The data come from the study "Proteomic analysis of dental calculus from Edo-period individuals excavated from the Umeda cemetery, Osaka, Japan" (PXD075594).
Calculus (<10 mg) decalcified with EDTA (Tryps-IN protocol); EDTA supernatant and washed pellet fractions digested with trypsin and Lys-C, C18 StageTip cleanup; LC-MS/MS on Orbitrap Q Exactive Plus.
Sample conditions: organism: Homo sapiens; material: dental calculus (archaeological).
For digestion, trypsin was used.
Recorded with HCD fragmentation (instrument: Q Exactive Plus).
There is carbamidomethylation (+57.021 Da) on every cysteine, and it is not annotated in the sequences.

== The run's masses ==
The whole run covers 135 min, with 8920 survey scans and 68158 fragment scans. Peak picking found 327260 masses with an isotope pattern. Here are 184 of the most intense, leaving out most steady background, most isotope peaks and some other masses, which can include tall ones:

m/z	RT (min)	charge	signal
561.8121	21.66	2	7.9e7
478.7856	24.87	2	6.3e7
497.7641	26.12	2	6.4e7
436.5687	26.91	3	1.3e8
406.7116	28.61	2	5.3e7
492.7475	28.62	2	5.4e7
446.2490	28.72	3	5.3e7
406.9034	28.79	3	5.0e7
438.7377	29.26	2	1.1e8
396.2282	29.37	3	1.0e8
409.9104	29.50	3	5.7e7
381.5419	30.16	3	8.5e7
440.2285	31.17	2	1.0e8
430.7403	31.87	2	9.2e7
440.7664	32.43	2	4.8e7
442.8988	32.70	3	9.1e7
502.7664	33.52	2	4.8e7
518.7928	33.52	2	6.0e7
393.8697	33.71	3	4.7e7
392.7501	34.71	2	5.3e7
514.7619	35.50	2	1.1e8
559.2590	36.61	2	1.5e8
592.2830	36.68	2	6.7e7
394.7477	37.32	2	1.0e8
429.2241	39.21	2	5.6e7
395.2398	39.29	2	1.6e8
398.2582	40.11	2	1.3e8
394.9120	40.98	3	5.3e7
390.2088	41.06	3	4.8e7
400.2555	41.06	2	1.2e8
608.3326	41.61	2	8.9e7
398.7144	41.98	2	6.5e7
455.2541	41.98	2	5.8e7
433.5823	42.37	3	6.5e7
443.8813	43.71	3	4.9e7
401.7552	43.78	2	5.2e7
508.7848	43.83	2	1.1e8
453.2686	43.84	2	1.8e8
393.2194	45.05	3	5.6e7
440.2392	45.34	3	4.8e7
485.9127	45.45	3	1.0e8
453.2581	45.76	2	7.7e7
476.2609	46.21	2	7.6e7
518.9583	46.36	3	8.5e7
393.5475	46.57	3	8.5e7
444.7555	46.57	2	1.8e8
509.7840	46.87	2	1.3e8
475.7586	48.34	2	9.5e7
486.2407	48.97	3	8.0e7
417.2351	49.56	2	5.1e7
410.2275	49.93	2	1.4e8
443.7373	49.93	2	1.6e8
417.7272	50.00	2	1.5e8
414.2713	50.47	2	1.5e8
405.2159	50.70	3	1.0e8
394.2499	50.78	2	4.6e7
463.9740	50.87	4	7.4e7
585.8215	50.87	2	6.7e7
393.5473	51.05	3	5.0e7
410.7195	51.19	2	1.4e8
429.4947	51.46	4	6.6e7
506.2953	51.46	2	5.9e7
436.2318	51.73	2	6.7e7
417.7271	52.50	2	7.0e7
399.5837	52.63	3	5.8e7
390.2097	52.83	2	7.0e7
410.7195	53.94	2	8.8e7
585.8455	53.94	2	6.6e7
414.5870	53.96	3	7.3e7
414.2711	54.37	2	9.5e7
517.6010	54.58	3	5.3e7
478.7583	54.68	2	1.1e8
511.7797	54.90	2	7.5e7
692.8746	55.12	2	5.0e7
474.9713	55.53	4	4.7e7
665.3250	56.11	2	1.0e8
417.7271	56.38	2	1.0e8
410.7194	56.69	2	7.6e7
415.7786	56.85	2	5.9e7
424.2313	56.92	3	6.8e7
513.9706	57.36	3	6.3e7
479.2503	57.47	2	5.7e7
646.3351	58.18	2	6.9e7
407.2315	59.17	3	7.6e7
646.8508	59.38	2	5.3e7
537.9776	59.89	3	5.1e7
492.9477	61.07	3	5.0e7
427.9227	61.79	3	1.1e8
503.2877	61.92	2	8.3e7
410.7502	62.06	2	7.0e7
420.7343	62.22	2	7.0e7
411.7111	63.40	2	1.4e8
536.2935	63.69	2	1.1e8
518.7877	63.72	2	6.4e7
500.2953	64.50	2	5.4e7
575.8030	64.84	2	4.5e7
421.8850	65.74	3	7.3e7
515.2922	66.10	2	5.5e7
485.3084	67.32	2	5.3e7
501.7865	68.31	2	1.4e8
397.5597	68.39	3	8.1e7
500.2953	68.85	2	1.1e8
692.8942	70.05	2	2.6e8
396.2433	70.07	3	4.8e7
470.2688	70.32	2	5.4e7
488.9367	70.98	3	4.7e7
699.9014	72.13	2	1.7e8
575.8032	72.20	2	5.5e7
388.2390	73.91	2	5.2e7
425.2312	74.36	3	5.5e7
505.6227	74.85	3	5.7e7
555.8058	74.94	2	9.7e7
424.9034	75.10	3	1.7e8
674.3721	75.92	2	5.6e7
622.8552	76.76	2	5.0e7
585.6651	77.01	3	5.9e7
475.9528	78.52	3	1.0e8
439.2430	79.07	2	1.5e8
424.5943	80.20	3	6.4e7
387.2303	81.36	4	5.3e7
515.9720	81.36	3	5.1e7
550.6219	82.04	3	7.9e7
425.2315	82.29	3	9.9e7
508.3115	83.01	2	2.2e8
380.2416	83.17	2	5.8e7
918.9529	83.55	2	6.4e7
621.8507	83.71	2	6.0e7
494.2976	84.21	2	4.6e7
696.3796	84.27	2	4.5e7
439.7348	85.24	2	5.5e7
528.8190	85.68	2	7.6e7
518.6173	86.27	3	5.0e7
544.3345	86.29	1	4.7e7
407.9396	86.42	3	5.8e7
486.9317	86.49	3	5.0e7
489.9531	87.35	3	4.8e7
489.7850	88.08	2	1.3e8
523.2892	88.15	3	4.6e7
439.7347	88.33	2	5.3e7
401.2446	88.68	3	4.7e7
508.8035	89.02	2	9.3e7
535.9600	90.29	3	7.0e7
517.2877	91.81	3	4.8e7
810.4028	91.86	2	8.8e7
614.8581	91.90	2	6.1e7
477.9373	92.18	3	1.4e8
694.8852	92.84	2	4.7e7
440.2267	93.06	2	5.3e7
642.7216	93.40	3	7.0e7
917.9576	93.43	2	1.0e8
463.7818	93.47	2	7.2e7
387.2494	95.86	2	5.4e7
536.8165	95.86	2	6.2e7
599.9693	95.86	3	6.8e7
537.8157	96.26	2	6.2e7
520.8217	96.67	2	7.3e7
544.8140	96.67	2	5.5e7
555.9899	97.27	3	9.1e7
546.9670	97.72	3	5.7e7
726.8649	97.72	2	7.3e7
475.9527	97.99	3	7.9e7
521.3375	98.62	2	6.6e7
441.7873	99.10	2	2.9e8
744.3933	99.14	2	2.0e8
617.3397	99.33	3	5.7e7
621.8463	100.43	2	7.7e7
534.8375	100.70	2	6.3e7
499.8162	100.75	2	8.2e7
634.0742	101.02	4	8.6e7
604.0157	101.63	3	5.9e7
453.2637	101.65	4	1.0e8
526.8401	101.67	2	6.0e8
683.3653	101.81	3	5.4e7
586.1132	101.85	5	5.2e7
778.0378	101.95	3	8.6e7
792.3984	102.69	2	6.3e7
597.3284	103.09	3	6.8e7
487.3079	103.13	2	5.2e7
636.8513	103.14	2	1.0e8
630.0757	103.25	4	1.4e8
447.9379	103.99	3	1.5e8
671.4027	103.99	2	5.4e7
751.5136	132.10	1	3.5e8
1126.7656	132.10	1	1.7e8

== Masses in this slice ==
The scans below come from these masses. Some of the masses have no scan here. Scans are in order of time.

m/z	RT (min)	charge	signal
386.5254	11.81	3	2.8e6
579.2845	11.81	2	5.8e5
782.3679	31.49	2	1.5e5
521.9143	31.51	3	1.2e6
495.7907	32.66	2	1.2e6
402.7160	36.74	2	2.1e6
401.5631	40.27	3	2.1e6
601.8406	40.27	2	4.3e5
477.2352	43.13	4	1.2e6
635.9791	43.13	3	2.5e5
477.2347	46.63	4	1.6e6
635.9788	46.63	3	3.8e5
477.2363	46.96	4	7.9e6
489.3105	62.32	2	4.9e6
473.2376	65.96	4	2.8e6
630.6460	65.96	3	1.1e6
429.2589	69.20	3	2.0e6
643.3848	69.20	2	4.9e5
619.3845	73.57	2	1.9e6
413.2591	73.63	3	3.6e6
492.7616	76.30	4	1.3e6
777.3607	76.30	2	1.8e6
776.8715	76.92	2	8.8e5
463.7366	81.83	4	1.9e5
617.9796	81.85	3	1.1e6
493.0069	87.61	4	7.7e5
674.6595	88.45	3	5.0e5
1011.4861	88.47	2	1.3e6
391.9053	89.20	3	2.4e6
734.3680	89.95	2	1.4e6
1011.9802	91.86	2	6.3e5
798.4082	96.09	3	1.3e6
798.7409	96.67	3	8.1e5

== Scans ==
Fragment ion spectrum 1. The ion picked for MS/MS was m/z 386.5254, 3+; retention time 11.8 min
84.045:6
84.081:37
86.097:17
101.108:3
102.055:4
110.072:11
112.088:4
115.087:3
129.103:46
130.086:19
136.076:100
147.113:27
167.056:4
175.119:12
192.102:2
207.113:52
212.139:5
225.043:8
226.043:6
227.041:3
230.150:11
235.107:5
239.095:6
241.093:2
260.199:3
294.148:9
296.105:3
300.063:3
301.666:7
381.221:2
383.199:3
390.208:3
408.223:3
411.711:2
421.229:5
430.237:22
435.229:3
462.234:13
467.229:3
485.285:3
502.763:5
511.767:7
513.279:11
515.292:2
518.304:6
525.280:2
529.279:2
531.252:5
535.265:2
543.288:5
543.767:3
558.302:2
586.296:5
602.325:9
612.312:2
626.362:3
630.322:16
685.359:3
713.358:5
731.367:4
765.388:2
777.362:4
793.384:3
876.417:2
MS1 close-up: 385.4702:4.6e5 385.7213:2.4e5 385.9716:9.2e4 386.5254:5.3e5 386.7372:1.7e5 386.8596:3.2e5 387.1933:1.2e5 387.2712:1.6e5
Matched peaks: 147.113 y1; 294.148 y2; 765.388 y6; 383.199 y6^2+; 411.711 y7^2+; 462.234 y8^2+; 543.767 y9^2+; 235.107 b2; 129.103 y1-18; 130.086 y1-17; 230.150 y2-64; 430.237 y8-64^2+; 511.767 y9-64^2+; 207.113 a2; 84.081 Imm-K-17; 101.108 Imm-K; 112.088 Imm-R-17; 136.076 Imm-Y
What it could be:
* AYTGRDTVM(ox)K	confident, 99%

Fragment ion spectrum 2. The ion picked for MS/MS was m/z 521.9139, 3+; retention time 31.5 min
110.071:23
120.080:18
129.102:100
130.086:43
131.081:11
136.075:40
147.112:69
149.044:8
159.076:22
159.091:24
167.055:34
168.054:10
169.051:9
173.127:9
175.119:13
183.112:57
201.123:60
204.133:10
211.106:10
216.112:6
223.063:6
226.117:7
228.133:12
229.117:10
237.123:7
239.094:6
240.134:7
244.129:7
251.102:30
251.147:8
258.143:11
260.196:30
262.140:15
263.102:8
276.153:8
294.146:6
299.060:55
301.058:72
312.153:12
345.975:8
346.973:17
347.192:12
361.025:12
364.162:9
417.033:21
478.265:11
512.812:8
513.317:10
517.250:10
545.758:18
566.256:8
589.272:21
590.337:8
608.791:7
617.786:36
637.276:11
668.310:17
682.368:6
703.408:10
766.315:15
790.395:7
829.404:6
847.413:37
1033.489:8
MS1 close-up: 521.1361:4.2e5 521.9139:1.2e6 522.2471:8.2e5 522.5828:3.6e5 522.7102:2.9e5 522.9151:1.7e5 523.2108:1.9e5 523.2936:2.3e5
Matched peaks: 147.112 y1; 262.140 y2; 790.395 y6; 847.413 y7; 1033.489 y8; 517.250 y8^2+; 545.758 y9^2+; 589.272 y10^2+; 668.310 y12^2+; 229.117 b2; 129.102 y1-18; 130.086 y1-17; 244.129 y2-18; 294.146 y4-17^2+; 829.404 y7-18; 211.106 b2-18; 201.123 a2; 159.091 Imm-W
What it could be:
* LDASSGWGEGRWDK	probable, 90%

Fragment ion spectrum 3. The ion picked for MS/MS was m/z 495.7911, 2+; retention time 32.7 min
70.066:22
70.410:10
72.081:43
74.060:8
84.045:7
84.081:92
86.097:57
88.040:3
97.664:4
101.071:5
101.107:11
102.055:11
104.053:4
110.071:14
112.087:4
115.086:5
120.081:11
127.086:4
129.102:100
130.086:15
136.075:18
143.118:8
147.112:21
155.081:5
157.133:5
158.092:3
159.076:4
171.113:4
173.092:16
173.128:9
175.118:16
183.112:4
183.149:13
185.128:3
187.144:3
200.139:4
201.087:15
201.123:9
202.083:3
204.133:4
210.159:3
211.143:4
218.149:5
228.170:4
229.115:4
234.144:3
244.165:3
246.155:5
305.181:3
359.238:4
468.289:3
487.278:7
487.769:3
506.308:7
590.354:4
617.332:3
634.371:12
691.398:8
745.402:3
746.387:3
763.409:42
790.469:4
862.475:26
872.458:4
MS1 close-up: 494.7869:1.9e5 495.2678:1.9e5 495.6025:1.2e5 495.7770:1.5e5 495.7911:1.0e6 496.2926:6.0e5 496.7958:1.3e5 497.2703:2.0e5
Matched peaks: 175.118 y1; 246.155 y2; 359.238 y3; 506.308 y4; 634.371 y5; 763.409 y6; 862.475 y7; 228.170 b2; 158.092 y1-17; 617.332 y5-17; 745.402 y6-18; 746.387 y6-17; 210.159 b2-18; 211.143 b2-17; 101.107 a1; 487.278 precursor-17^2+; 72.081 Imm-V; 84.045 Imm-E-18; 84.081 Imm-K-17; 86.097 Imm-L/I; 101.071 Imm-Q; 102.055 Imm-E; 112.087 Imm-R-17; 120.081 Imm-F
What it could be:
* KVEQFIAR	confident, 99%

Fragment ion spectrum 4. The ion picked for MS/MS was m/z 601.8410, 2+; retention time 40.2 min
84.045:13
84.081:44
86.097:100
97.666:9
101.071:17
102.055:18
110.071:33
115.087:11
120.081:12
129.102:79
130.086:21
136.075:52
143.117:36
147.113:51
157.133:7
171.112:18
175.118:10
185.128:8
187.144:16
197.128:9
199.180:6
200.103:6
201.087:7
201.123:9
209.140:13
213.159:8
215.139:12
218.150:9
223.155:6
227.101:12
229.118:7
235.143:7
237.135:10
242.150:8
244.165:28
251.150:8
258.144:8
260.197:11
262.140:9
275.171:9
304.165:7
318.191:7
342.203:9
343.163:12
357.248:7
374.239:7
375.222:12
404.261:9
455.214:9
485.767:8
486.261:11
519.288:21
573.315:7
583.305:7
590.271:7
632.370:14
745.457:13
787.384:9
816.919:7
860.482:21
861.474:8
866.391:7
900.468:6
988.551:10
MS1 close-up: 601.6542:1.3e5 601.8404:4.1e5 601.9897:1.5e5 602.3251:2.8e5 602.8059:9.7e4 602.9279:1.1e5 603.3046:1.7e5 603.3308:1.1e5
Matched peaks: 147.113 y1; 404.261 y3; 519.288 y4; 632.370 y5; 745.457 y6; 860.482 y7; 215.139 b2; 129.102 y1-18; 130.086 y1-17; 485.767 y8-18^2+; 486.261 y8-17^2+; 197.128 b2-18; 187.144 a2; 342.203 DLL internal; 84.045 Imm-Q-17; 84.081 Imm-K-17; 86.097 Imm-L/I; 101.071 Imm-Q
What it could be:
* ITQDLLDRTK	confident, 99%

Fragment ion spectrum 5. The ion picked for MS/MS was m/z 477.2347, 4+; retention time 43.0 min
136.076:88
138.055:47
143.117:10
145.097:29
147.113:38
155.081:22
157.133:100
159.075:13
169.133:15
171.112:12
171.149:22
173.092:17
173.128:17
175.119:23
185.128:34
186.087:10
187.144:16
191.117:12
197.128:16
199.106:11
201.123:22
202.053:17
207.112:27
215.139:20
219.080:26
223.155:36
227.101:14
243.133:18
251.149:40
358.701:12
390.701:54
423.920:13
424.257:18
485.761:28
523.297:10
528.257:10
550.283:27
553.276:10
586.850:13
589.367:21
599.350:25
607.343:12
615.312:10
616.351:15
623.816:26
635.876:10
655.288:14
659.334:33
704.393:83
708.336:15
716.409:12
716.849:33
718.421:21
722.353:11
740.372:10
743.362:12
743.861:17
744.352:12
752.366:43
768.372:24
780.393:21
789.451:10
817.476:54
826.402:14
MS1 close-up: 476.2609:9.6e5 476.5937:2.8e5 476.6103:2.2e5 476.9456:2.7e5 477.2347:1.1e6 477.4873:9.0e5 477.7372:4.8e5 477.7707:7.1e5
Matched peaks: 175.119 y1; 485.761 y8^2+; 550.283 y9^2+; 623.816 y10^2+; 659.334 y11^2+; 716.849 y12^2+; 752.366 y13^2+; 185.128 b2; 708.336 y12-17^2+; 743.362 y13-18^2+; 157.133 a2; 743.861 y13-18^2+ 13C
What it could be:
* AIAM(ox)ADAFEAEEGRRPR	confident, 99%

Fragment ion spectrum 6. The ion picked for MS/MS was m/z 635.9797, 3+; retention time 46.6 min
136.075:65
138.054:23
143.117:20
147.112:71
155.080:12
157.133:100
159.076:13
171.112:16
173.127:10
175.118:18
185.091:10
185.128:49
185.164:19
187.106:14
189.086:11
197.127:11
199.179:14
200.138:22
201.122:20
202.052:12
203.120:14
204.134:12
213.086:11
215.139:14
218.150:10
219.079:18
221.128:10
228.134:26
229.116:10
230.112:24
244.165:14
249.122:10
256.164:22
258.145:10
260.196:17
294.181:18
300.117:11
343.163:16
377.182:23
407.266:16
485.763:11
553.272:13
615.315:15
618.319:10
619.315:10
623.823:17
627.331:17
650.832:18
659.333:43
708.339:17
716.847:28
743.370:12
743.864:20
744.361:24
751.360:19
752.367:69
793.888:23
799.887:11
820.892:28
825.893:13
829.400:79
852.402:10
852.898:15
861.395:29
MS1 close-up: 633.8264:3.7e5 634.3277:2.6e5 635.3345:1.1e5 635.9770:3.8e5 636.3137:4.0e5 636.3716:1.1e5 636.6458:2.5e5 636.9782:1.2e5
Same neutral mass as scan 5, at another charge, but 4 min later. The peaks in common include scan 5's b2, y1, y8^2+, y10^2+, y11^2+, y12^2+ and y13^2+.
Matched peaks: 175.118 y1; 485.763 y8^2+; 623.823 y10^2+; 659.333 y11^2+; 716.847 y12^2+; 752.367 y13^2+; 825.893 y14^2+; 861.395 y15^2+; 185.128 b2; 256.164 b3; 708.339 y12-17^2+; 793.888 y14-64^2+; 829.400 y15-64^2+; 852.402 y15-18^2+; 852.898 y15-17^2+; 743.370 b8-64; 157.133 a2
What it could be:
* AIAM(ox)ADAFEAEEGRRPR	confident, 99%

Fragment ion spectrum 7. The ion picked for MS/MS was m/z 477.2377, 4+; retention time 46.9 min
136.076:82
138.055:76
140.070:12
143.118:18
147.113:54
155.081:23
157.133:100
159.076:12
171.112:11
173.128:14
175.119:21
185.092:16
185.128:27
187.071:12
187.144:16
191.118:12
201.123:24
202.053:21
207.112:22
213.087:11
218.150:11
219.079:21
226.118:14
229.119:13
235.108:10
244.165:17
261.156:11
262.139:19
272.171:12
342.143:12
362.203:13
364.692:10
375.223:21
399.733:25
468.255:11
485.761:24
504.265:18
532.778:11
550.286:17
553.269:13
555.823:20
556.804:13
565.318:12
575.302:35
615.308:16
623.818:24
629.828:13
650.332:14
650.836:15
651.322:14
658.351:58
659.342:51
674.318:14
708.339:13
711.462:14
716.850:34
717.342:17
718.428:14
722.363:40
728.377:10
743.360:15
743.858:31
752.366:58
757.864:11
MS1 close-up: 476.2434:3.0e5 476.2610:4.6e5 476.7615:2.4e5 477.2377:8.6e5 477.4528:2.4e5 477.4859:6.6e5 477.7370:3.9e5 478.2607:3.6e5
The same neutral mass as scan 6, in a different charge state and at about the same time. The peaks in common include scan 6's b2, y1, y8^2+, y10^2+, y11^2+, y12^2+ and y13^2+.
Matched peaks: 175.119 y1; 272.171 y2; 485.761 y8^2+; 550.286 y9^2+; 623.818 y10^2+; 659.342 y11^2+; 716.850 y12^2+; 752.366 y13^2+; 185.128 b2; 615.308 y10-17^2+; 650.332 y11-18^2+; 708.339 y12-17^2+; 743.360 y13-18^2+; 743.858 y13-17^2+; 157.133 a2; 650.836 y11-18^2+ 13C
What it could be:
* AIAM(ox)ADAFEAEEGRRPR	confident, 99%

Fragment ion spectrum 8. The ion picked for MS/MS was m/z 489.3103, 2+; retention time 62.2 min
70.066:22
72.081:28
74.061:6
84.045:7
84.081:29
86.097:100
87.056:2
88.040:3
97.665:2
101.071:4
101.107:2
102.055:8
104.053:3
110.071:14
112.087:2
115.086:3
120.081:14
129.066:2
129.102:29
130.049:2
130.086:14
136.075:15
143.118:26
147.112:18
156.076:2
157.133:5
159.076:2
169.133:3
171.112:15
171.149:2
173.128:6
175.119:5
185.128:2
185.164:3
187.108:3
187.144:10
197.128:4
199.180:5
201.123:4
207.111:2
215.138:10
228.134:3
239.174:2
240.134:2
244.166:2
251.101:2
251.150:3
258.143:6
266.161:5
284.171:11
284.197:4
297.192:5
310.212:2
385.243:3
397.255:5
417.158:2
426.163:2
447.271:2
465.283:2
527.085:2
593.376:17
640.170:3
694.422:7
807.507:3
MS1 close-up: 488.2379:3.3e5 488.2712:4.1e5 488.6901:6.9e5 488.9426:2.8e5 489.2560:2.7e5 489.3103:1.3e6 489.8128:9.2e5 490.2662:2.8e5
Matched peaks: 147.112 y1; 284.171 y2; 397.255 y3; 593.376 y5; 297.192 y5^2+; 694.422 y6; 807.507 y7; 171.112 b2; 284.197 b3; 385.243 b4; 129.102 y1-18; 130.086 y1-17; 266.161 y2-18; 143.118 a2; 169.133 PV-28 internal; 187.144 LT-28 internal; 197.128 PV internal; 215.138 LT internal; 251.150 IH internal; 310.212 PVI internal; 447.271 PVIH internal; 70.066 Imm-P; 72.081 Imm-V; 74.061 Imm-T; 84.081 Imm-K-17; 86.097 Imm-L/I; 101.107 Imm-K; 110.071 Imm-H
What it could be:
* GLLTPVIHK	confident, 99%

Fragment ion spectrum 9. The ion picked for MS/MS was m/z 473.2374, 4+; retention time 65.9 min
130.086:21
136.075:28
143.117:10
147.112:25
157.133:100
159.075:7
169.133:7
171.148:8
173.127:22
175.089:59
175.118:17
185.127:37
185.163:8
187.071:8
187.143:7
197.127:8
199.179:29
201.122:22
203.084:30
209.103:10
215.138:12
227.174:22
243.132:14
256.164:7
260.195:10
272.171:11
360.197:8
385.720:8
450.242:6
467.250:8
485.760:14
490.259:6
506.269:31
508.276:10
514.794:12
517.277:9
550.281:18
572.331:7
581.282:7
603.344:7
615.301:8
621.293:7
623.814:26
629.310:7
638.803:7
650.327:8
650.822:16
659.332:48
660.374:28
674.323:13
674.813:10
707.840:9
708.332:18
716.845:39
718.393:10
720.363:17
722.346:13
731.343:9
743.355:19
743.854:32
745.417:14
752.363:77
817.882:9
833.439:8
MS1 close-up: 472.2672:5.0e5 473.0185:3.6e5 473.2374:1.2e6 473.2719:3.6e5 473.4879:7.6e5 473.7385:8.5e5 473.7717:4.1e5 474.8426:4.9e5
Against scan 5, this peptide measures about 15.99 Da lighter. The peaks in common include scan 5's b2, y1, y8^2+, y9^2+, y10^2+, y11^2+, y12^2+ and y13^2+.
Matched peaks: 175.118 y1; 272.171 y2; 385.720 y6^2+; 450.242 y7^2+; 485.760 y8^2+; 550.281 y9^2+; 623.814 y10^2+; 659.332 y11^2+; 716.845 y12^2+; 752.363 y13^2+; 817.882 y14^2+; 185.127 b2; 256.164 b3; 615.301 y10-17^2+; 650.327 y11-18^2+; 650.822 y11-17^2+; 707.840 y12-18^2+; 708.332 y12-17^2+; 743.355 y13-18^2+; 743.854 y13-17^2+; 157.133 a2; 159.075 AD-28 internal; 175.089 AM-28 internal; 187.071 AD internal; 203.084 AM internal
What it could be:
* AIAMADAFEAEEGRRPR	confident, 99%

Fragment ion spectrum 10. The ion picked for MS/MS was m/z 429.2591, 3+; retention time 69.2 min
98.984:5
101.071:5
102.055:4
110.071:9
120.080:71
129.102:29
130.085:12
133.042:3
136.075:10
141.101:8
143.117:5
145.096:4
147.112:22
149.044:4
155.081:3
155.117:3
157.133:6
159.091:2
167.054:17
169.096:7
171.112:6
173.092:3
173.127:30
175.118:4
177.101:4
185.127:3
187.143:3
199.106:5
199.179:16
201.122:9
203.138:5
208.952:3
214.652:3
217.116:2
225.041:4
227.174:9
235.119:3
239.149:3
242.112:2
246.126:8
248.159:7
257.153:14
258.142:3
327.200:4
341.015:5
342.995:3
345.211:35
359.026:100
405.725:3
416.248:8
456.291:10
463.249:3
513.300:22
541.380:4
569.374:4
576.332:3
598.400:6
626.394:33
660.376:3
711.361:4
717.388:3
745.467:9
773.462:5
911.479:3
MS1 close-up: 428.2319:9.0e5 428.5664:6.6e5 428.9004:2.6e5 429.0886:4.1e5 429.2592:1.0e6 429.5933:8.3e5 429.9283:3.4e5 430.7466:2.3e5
Matched peaks: 147.112 y1; 248.159 y2; 345.211 y3; 416.248 y4; 513.300 y5; 257.153 y5^2+; 717.388 y7; 456.291 b4; 569.374 b5; 626.394 b6; 773.462 b7; 129.102 y1-18; 130.085 y1-17; 327.200 y3-18; 239.149 b2-17; 120.080 b2-17^2+; 541.380 a5; 598.400 a6; 745.467 a7
What it could be:
* VRTVIGFPAPTK	confident, 99%

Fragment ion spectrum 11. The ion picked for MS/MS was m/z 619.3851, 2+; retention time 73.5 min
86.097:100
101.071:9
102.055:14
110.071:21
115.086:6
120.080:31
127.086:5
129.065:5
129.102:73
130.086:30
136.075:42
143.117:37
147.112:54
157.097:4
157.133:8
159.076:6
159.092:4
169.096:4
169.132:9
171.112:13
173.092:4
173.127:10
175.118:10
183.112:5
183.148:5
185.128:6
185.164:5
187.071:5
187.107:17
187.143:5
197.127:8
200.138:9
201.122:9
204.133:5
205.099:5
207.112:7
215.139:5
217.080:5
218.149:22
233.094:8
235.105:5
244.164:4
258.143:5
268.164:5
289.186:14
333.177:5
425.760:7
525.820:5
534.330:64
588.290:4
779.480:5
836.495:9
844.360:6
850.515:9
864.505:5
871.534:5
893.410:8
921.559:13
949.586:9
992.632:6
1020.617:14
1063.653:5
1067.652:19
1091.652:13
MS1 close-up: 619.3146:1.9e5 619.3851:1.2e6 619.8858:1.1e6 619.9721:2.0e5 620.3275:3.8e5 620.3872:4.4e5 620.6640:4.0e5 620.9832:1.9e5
Matched peaks: 147.112 y1; 218.149 y2; 289.186 y3; 871.534 y8; 1067.652 y10; 534.330 y10^2+; 171.112 b2; 268.164 b3; 836.495 b8; 949.586 b9; 1020.617 b10; 1091.652 b11; 129.102 y1-18; 130.086 y1-17; 200.138 y2-18; 201.122 y2-17; 525.820 y10-17^2+; 143.117 a2; 1063.653 a11; 157.133 AI-28 internal; 169.132 PV-28 internal; 185.128 AI internal; 197.127 PV internal; 86.097 Imm-L/I; 102.055 Imm-E
What it could be:
* GLPVLREAIAAK	confident, 99%

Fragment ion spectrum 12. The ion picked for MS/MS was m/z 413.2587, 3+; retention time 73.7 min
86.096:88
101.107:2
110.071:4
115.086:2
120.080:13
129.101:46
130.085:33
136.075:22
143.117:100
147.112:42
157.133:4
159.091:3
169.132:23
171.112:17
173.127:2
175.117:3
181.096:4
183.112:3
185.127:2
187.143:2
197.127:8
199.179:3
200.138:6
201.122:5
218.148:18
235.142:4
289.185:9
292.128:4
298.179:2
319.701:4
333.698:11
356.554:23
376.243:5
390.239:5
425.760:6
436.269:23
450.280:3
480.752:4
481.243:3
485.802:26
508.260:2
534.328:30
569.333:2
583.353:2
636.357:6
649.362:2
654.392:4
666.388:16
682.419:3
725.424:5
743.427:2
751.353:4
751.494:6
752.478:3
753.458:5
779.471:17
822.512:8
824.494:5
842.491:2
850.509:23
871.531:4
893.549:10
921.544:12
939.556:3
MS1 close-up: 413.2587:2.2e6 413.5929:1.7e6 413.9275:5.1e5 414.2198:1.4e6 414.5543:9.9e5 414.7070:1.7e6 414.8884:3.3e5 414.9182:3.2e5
The same neutral mass as scan 11, at another charge and at about the same time. Recurring here: that scan's b2, y1, y2, y3, y8 and y10^2+.
Matched peaks: 147.112 y1; 218.148 y2; 289.185 y3; 871.531 y8; 436.269 y8^2+; 485.802 y9^2+; 534.328 y10^2+; 356.554 y10^3+; 171.112 b2; 129.101 y1-18; 130.085 y1-17; 200.138 y2-18; 201.122 y2-17; 143.117 a2; 157.133 AI-28 internal; 169.132 PV-28 internal; 185.127 AI internal; 197.127 PV internal; 666.388 PVLREA internal; 86.096 Imm-L/I; 101.107 Imm-K
What it could be:
* GLPVLREAIAAK	confident, 99%

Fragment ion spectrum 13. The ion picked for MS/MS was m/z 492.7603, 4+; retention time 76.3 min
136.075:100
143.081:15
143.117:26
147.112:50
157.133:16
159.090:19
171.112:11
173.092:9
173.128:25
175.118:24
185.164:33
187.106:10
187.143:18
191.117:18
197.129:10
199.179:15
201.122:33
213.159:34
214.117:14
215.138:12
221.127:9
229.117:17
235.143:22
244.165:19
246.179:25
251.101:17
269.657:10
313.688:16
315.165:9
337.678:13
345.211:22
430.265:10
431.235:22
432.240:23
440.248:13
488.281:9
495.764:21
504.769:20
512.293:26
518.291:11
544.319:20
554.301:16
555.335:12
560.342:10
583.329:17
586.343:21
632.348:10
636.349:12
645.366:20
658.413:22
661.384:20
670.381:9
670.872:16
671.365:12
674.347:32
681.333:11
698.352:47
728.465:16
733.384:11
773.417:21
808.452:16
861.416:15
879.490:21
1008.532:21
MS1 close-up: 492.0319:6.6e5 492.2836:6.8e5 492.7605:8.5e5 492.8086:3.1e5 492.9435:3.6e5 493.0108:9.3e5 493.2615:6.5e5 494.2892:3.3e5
Matched peaks: 147.112 y1; 246.179 y2; 432.240 y4; 560.342 y5; 661.384 y6; 808.452 y7; 879.490 y8; 440.248 y8^2+; 1008.532 y9; 504.769 y9^2+; 554.301 y10^2+; 143.081 b2; 512.293 b5; 583.329 b6; 698.352 b7; 861.416 b8; 495.764 y9-18^2+; 191.117 b4-17^2+; 681.333 b7-17; 555.335 a6; 201.122 VE-28 internal; 214.117 VN internal; 229.117 VE internal; 315.165 KGE internal; 136.075 Imm-Y
What it could be:
* AARVNADYVEAFTKGEVK	confident, 99%

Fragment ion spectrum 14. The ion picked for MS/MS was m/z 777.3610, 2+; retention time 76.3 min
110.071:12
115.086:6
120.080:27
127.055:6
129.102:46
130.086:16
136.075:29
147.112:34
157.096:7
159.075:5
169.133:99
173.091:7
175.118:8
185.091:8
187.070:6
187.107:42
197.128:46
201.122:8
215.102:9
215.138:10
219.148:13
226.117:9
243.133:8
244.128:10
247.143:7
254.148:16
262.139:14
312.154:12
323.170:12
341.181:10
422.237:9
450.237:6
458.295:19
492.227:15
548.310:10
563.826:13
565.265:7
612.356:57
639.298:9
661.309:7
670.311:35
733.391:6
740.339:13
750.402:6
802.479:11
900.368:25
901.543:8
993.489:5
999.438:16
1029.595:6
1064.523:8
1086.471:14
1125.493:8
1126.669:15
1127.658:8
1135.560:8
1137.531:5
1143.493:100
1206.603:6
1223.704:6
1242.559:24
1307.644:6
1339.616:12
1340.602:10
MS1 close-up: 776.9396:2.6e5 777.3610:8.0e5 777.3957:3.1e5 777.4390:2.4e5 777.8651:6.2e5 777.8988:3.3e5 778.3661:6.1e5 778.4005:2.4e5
Matched peaks: 147.112 y1; 262.139 y2; 492.227 y4; 639.298 y5; 740.339 y6; 900.368 y7; 999.438 y8; 1086.471 y9; 1143.493 y10; 1242.559 y11; 1339.616 y12; 670.311 y12^2+; 215.102 b2; 312.154 b3; 129.102 y1-18; 130.086 y1-17; 244.128 y2-18; 1125.493 y10-18; 661.309 y12-18^2+; 450.237 b5-18; 187.107 a2; 157.096 VG internal; 169.133 VP-28 internal; 197.128 VP internal; 254.148 PVG internal; 341.181 PVGS internal; 120.080 Imm-F
What it could be:
* DVPVGSVCTFTEDK	confident, 99%

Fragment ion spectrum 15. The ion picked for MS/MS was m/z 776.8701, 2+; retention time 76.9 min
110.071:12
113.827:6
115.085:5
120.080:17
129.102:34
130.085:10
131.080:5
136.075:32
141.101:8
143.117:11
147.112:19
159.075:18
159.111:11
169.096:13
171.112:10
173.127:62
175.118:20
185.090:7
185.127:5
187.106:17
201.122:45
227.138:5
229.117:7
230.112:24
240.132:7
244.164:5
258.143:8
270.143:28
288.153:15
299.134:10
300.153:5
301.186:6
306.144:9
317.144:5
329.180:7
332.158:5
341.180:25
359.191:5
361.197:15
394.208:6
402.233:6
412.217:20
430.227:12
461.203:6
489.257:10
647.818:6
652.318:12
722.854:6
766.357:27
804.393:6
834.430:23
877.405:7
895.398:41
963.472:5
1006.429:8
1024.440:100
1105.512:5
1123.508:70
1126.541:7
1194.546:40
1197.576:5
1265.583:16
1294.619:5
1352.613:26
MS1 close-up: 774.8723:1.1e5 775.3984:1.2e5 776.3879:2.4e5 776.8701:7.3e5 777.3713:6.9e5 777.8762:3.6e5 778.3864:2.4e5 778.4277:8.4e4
Matched peaks: 175.118 y1; 361.197 y2; 489.257 y3; 652.318 y4; 766.357 y5; 895.398 y6; 1024.440 y7; 1123.508 y8; 1194.546 y9; 1265.583 y10; 1352.613 y11; 201.122 b2; 288.153 b3; 359.191 b4; 430.227 b5; 1006.429 y7-18; 270.143 b3-18; 341.180 b4-18; 412.217 b5-18; 173.127 a2; 402.233 a5; 131.080 SA-28 internal; 143.117 AV-28 internal; 159.075 SA internal; 171.112 AV internal; 229.117 VE internal; 230.112 SAA internal; 300.153 AVE internal; 329.180 SAAV internal; 136.075 Imm-Y
What it could be:
* SLSAAVEENYQWR	confident, 99%

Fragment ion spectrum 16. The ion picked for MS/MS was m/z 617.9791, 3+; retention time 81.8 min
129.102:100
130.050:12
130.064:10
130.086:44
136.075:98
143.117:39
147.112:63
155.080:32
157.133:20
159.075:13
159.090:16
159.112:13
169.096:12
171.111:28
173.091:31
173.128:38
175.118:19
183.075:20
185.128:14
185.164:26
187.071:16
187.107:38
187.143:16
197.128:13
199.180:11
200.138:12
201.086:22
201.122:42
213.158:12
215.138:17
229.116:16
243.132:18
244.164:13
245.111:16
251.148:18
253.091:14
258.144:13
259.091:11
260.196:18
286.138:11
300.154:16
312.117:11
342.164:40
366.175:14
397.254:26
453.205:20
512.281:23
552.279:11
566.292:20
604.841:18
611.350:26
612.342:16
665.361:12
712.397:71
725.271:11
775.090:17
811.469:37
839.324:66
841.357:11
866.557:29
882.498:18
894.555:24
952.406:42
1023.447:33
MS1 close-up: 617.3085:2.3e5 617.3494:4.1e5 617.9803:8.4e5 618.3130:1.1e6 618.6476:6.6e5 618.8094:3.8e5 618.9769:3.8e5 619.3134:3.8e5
Matched peaks: 147.112 y1; 260.196 y2; 397.254 y3; 512.281 y4; 611.350 y5; 712.397 y6; 811.469 y7; 882.498 y8; 201.086 b2; 129.102 y1-18; 130.086 y1-17; 183.075 b2-18; 312.117 b3-18; 839.324 b7-18; 952.406 b8-18; 1023.447 b9-18; 173.091 a2; 366.175 DHI internal; 453.205 TVDH internal
What it could be:
* EAEEFHNLAVTVDHIK	confident, 99%

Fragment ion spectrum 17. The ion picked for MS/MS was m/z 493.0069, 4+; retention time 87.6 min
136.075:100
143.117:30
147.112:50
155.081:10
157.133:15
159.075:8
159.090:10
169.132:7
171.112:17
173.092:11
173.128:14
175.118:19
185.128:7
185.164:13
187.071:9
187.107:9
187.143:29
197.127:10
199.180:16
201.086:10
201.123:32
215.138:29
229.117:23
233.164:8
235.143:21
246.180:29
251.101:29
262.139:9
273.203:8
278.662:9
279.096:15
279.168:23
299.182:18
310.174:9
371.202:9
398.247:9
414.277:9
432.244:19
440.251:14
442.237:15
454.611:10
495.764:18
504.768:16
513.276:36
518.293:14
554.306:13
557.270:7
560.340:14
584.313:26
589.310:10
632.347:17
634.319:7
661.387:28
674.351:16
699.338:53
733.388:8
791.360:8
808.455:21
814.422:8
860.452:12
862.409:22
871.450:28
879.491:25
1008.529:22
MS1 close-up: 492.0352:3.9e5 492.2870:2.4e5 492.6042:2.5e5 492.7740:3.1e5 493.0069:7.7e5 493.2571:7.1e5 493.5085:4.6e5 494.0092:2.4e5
Against scan 13, this peptide measures about 0.99 Da heavier. The peaks in common include scan 13's y5, y6, y7, y8, y8^2+, y9, y9^2+ and y10^2+. Moved by the same mass: that scan's b5 to 513.276, b6 to 584.313, b7 to 699.338, b8 to 862.409.
Matched peaks: 147.112 y1; 246.180 y2; 432.244 y4; 560.340 y5; 661.387 y6; 808.455 y7; 879.491 y8; 440.251 y8^2+; 1008.529 y9; 504.768 y9^2+; 554.306 y10^2+; 299.182 b3; 398.247 b4; 513.276 b5; 584.313 b6; 699.338 b7; 862.409 b8; 495.764 y9-18^2+; 159.075 N(deam)A-28 internal; 173.092 EA-28 internal; 187.071 N(deam)A internal; 201.086 EA internal; 201.123 VE-28 internal; 229.117 VE internal; 251.101 DY-28 internal; 279.096 DY internal; 371.202 RVN(deam) internal; 442.237 ARVN(deam) internal; 136.075 Imm-Y
What it could be:
* AARVN(deam)ADYVEAFTKGEVK	confident, 99%

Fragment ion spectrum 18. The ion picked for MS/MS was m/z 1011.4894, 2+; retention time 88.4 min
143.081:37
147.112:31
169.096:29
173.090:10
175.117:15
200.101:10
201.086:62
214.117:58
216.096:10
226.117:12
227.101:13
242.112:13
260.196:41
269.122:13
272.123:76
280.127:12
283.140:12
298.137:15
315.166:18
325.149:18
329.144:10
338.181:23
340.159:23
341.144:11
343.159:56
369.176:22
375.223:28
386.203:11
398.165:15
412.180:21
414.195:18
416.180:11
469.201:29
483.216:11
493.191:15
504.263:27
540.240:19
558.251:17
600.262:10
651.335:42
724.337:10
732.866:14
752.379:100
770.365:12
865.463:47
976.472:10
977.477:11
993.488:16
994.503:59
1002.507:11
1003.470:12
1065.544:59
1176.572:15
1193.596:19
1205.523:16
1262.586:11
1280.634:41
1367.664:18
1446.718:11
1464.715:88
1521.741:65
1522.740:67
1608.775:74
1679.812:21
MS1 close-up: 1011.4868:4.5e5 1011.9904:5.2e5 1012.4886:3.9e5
Matched peaks: 147.112 y1; 260.196 y2; 375.223 y3; 504.263 y4; 651.335 y5; 752.379 y6; 865.463 y7; 994.503 y8; 1065.544 y9; 1193.596 y10; 1280.634 y11; 1367.664 y12; 1464.715 y13; 732.866 y13^2+; 1521.741 y14; 1608.775 y15; 1679.812 y16; 143.081 b2; 214.117 b3; 343.159 b4; 414.195 b5; 558.251 b7; 977.477 y8-17; 1176.572 y10-17; 1446.718 y13-18; 325.149 b4-18; 483.216 b6-18; 540.240 b7-18; 315.166 a4; 386.203 a5; 173.090 AE-28 internal; 200.101 QA internal; 201.086 AE internal; 216.096 SQ internal; 242.112 SGP internal; 272.123 AAE internal; 329.144 QAE internal; 493.191 TFED internal; 600.262 PSSQAE internal; 1522.740 y14 13C
What it could be:
* AAAEASGPSSQAEITFEDLK	confident, 99%

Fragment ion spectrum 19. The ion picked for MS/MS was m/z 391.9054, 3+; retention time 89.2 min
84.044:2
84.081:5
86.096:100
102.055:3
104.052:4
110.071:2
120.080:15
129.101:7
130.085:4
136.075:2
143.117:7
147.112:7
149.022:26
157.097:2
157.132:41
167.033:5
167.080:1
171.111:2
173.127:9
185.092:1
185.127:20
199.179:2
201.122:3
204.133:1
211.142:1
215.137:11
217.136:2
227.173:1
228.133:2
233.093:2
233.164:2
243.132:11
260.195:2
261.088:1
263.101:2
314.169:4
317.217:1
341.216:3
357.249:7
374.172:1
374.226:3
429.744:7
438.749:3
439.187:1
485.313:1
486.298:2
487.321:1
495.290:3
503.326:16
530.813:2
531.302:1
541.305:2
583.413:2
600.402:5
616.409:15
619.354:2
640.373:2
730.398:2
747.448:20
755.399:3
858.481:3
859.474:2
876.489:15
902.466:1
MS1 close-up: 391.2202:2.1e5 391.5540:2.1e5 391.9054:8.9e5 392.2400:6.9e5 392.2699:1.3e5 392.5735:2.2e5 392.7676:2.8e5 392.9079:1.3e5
Matched peaks: 147.112 y1; 260.195 y2; 503.326 y4; 616.409 y5; 747.448 y6; 374.226 y6^2+; 876.489 y7; 438.749 y7^2+; 495.290 y8^2+; 530.813 y9^2+; 185.127 b2; 129.101 y1-18; 130.085 y1-17; 485.313 y4-18; 486.298 y4-17; 858.481 y7-18; 429.744 y7-18^2+; 157.132 a2; 173.127 IS-28 internal; 201.122 IS internal; 215.137 LE-28 internal; 233.093 EM-28 internal; 243.132 LE internal; 261.088 EM internal; 314.169 ALE internal; 374.172 LEM internal; 84.044 Imm-E-18; 84.081 Imm-K-17; 86.096 Imm-L/I; 102.055 Imm-E; 104.052 Imm-M
What it could be:
* LALEMISRLK	confident, 99%

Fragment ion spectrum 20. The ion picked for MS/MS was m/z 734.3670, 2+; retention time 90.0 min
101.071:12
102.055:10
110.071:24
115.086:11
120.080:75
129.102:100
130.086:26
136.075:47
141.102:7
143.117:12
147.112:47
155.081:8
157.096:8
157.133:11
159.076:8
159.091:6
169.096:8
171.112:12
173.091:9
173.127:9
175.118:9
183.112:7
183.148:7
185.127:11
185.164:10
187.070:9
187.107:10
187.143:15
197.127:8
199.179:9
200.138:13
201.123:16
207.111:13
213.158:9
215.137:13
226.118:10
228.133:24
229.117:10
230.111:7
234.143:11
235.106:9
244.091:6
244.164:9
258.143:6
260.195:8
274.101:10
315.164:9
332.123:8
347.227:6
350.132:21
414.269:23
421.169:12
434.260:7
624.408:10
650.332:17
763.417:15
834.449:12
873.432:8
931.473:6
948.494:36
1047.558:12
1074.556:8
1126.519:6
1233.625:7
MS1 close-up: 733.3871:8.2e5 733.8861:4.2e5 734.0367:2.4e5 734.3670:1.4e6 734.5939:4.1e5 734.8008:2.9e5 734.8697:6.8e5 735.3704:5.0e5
Matched peaks: 147.112 y1; 234.143 y2; 347.227 y3; 434.260 y4; 650.332 y6; 763.417 y7; 834.449 y8; 948.494 y9; 1047.558 y10; 1233.625 y12; 235.106 b2; 350.132 b3; 421.169 b4; 129.102 y1-18; 130.086 y1-17; 931.473 y9-17; 332.123 b3-18; 207.111 a2; 274.101 SDA internal; 102.055 Imm-E; 120.080 Imm-F
What it could be:
* FSDAVNALSESLSK	confident, 99%

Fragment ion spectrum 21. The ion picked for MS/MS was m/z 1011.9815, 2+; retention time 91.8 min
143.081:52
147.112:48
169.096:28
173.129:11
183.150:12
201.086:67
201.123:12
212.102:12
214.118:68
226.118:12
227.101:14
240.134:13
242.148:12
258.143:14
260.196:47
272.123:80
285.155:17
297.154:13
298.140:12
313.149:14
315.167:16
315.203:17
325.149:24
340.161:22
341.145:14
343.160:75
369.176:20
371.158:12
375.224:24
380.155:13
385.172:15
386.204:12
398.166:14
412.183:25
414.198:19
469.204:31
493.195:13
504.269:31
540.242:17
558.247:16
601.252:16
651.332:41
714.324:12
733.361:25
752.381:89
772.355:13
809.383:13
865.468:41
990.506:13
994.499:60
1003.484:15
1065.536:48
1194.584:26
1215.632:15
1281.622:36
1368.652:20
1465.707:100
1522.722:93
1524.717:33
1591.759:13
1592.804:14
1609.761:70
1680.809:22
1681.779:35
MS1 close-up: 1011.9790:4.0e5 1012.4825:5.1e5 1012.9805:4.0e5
Compared with scan 18, the neutral mass is about 0.98 Da heavier. Shared peaks include that scan's y2, y3, y4, y5, y6, y7, y8 and y9. Shifted by that mass, divided by the ion's charge: that scan's y10 to 1194.584, y11 to 1281.622, y12 to 1368.652, y13 to 1465.707, y13^2+ to 733.361.
Matched peaks: 147.112 y1; 260.196 y2; 375.224 y3; 504.269 y4; 651.332 y5; 752.381 y6; 865.468 y7; 994.499 y8; 1065.536 y9; 1194.584 y10; 1281.622 y11; 1368.652 y12; 1465.707 y13; 733.361 y13^2+; 1522.722 y14; 1609.761 y15; 1680.809 y16; 143.081 b2; 214.118 b3; 343.160 b4; 414.198 b5; 558.247 b7; 1591.759 y15-18; 325.149 b4-18; 540.242 b7-18; 315.167 a4; 386.204 a5; 201.086 AE internal; 272.123 AAE internal; 313.149 ASGP internal; 493.195 TFED internal
What it could be:
* AAAEASGPSSQ(deam)AEITFEDLK	confident, 99%

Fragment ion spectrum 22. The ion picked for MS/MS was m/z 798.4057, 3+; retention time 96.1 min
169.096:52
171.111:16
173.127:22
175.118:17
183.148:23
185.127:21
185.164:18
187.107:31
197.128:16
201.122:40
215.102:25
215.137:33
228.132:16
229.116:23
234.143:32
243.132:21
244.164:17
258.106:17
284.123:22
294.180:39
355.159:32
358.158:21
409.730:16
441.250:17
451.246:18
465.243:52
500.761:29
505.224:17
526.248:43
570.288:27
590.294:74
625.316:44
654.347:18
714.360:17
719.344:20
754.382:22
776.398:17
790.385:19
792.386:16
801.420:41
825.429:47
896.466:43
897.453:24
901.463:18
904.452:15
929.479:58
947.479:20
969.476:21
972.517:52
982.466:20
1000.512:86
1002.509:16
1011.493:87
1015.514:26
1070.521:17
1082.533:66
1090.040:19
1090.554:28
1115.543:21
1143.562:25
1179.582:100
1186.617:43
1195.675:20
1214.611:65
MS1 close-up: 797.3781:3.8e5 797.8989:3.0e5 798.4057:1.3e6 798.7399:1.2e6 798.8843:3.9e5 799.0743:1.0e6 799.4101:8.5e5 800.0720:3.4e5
Matched peaks: 234.143 y2; 526.248 y4; 625.316 y5; 825.429 y7; 896.466 y8; 1011.493 y9; 1082.533 y10; 1179.582 y11; 590.294 y11^2+; 1090.040 y20^2+; 215.102 b2; 1015.514 b9; 1143.562 b10; 1214.611 b11; 187.107 a2; 1186.617 a11; 258.106 AN(deam)A internal; 284.123 PAN(deam) internal; 355.159 APAN(deam) internal
What it could be:
* VDPLARFSEQAPAN(deam)ASIVYESK	confident, 98%

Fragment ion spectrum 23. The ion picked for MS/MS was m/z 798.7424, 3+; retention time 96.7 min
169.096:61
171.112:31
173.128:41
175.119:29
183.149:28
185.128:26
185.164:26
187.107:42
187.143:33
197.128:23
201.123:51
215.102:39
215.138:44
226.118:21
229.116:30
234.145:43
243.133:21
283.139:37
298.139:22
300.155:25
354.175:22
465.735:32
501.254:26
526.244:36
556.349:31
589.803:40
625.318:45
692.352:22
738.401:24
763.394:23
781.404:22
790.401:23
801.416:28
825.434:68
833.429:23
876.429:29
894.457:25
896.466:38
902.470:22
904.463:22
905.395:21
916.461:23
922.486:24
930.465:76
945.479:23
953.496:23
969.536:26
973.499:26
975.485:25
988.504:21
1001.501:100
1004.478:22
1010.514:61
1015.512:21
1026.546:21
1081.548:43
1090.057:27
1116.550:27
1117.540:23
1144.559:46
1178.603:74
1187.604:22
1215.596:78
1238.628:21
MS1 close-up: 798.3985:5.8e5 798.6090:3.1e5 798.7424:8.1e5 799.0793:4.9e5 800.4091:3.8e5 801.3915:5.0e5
Matched peaks: 234.145 y2; 526.244 y4; 625.318 y5; 738.401 y6; 825.434 y7; 896.466 y8; 1010.514 y9; 1081.548 y10; 1178.603 y11; 589.803 y11^2+; 1090.057 y20^2+; 215.102 b2; 1015.512 b9; 1144.559 b10; 1215.596 b11; 692.352 b13^2+; 876.429 b17-17^2+; 187.107 a2; 1187.604 a11; 283.139 PAN internal; 298.139 Q(deam)AP internal; 354.175 APAN internal
What it could be:
* VDPLARFSEQ(deam)APANASIVYESK picked at isotope +1	probable, 90%

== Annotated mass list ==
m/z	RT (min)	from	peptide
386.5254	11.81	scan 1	AYTGRDTVM(ox)K
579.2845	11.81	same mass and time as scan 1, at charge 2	AYTGRDTVM(ox)K
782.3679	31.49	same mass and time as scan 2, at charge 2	LDASSGWGEGRWDK
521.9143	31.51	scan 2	LDASSGWGEGRWDK
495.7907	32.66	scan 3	KVEQFIAR
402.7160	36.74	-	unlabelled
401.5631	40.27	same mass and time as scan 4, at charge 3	ITQDLLDRTK
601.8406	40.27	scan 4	ITQDLLDRTK
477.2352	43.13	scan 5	AIAM(ox)ADAFEAEEGRRPR
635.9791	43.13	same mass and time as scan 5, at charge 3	AIAM(ox)ADAFEAEEGRRPR
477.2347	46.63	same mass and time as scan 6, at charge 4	AIAM(ox)ADAFEAEEGRRPR
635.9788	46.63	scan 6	AIAM(ox)ADAFEAEEGRRPR
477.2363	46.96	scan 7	AIAM(ox)ADAFEAEEGRRPR
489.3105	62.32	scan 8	GLLTPVIHK
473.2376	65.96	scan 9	AIAMADAFEAEEGRRPR
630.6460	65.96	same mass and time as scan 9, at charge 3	AIAMADAFEAEEGRRPR
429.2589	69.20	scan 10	VRTVIGFPAPTK
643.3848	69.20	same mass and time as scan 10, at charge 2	VRTVIGFPAPTK
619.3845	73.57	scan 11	GLPVLREAIAAK
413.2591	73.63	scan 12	GLPVLREAIAAK
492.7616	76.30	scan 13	AARVNADYVEAFTKGEVK
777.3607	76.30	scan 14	DVPVGSVCTFTEDK
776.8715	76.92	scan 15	SLSAAVEENYQWR
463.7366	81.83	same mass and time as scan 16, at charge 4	EAEEFHNLAVTVDHIK
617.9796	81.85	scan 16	EAEEFHNLAVTVDHIK
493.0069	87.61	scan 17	AARVN(deam)ADYVEAFTKGEVK
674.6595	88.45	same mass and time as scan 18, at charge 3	AAAEASGPSSQAEITFEDLK
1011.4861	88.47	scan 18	AAAEASGPSSQAEITFEDLK
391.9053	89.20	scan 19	LALEMISRLK
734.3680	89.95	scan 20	FSDAVNALSESLSK
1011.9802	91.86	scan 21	AAAEASGPSSQ(deam)AEITFEDLK
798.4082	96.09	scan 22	VDPLARFSEQAPAN(deam)ASIVYESK
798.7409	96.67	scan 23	VDPLARFSEQ(deam)APANASIVYESK picked at isotope +1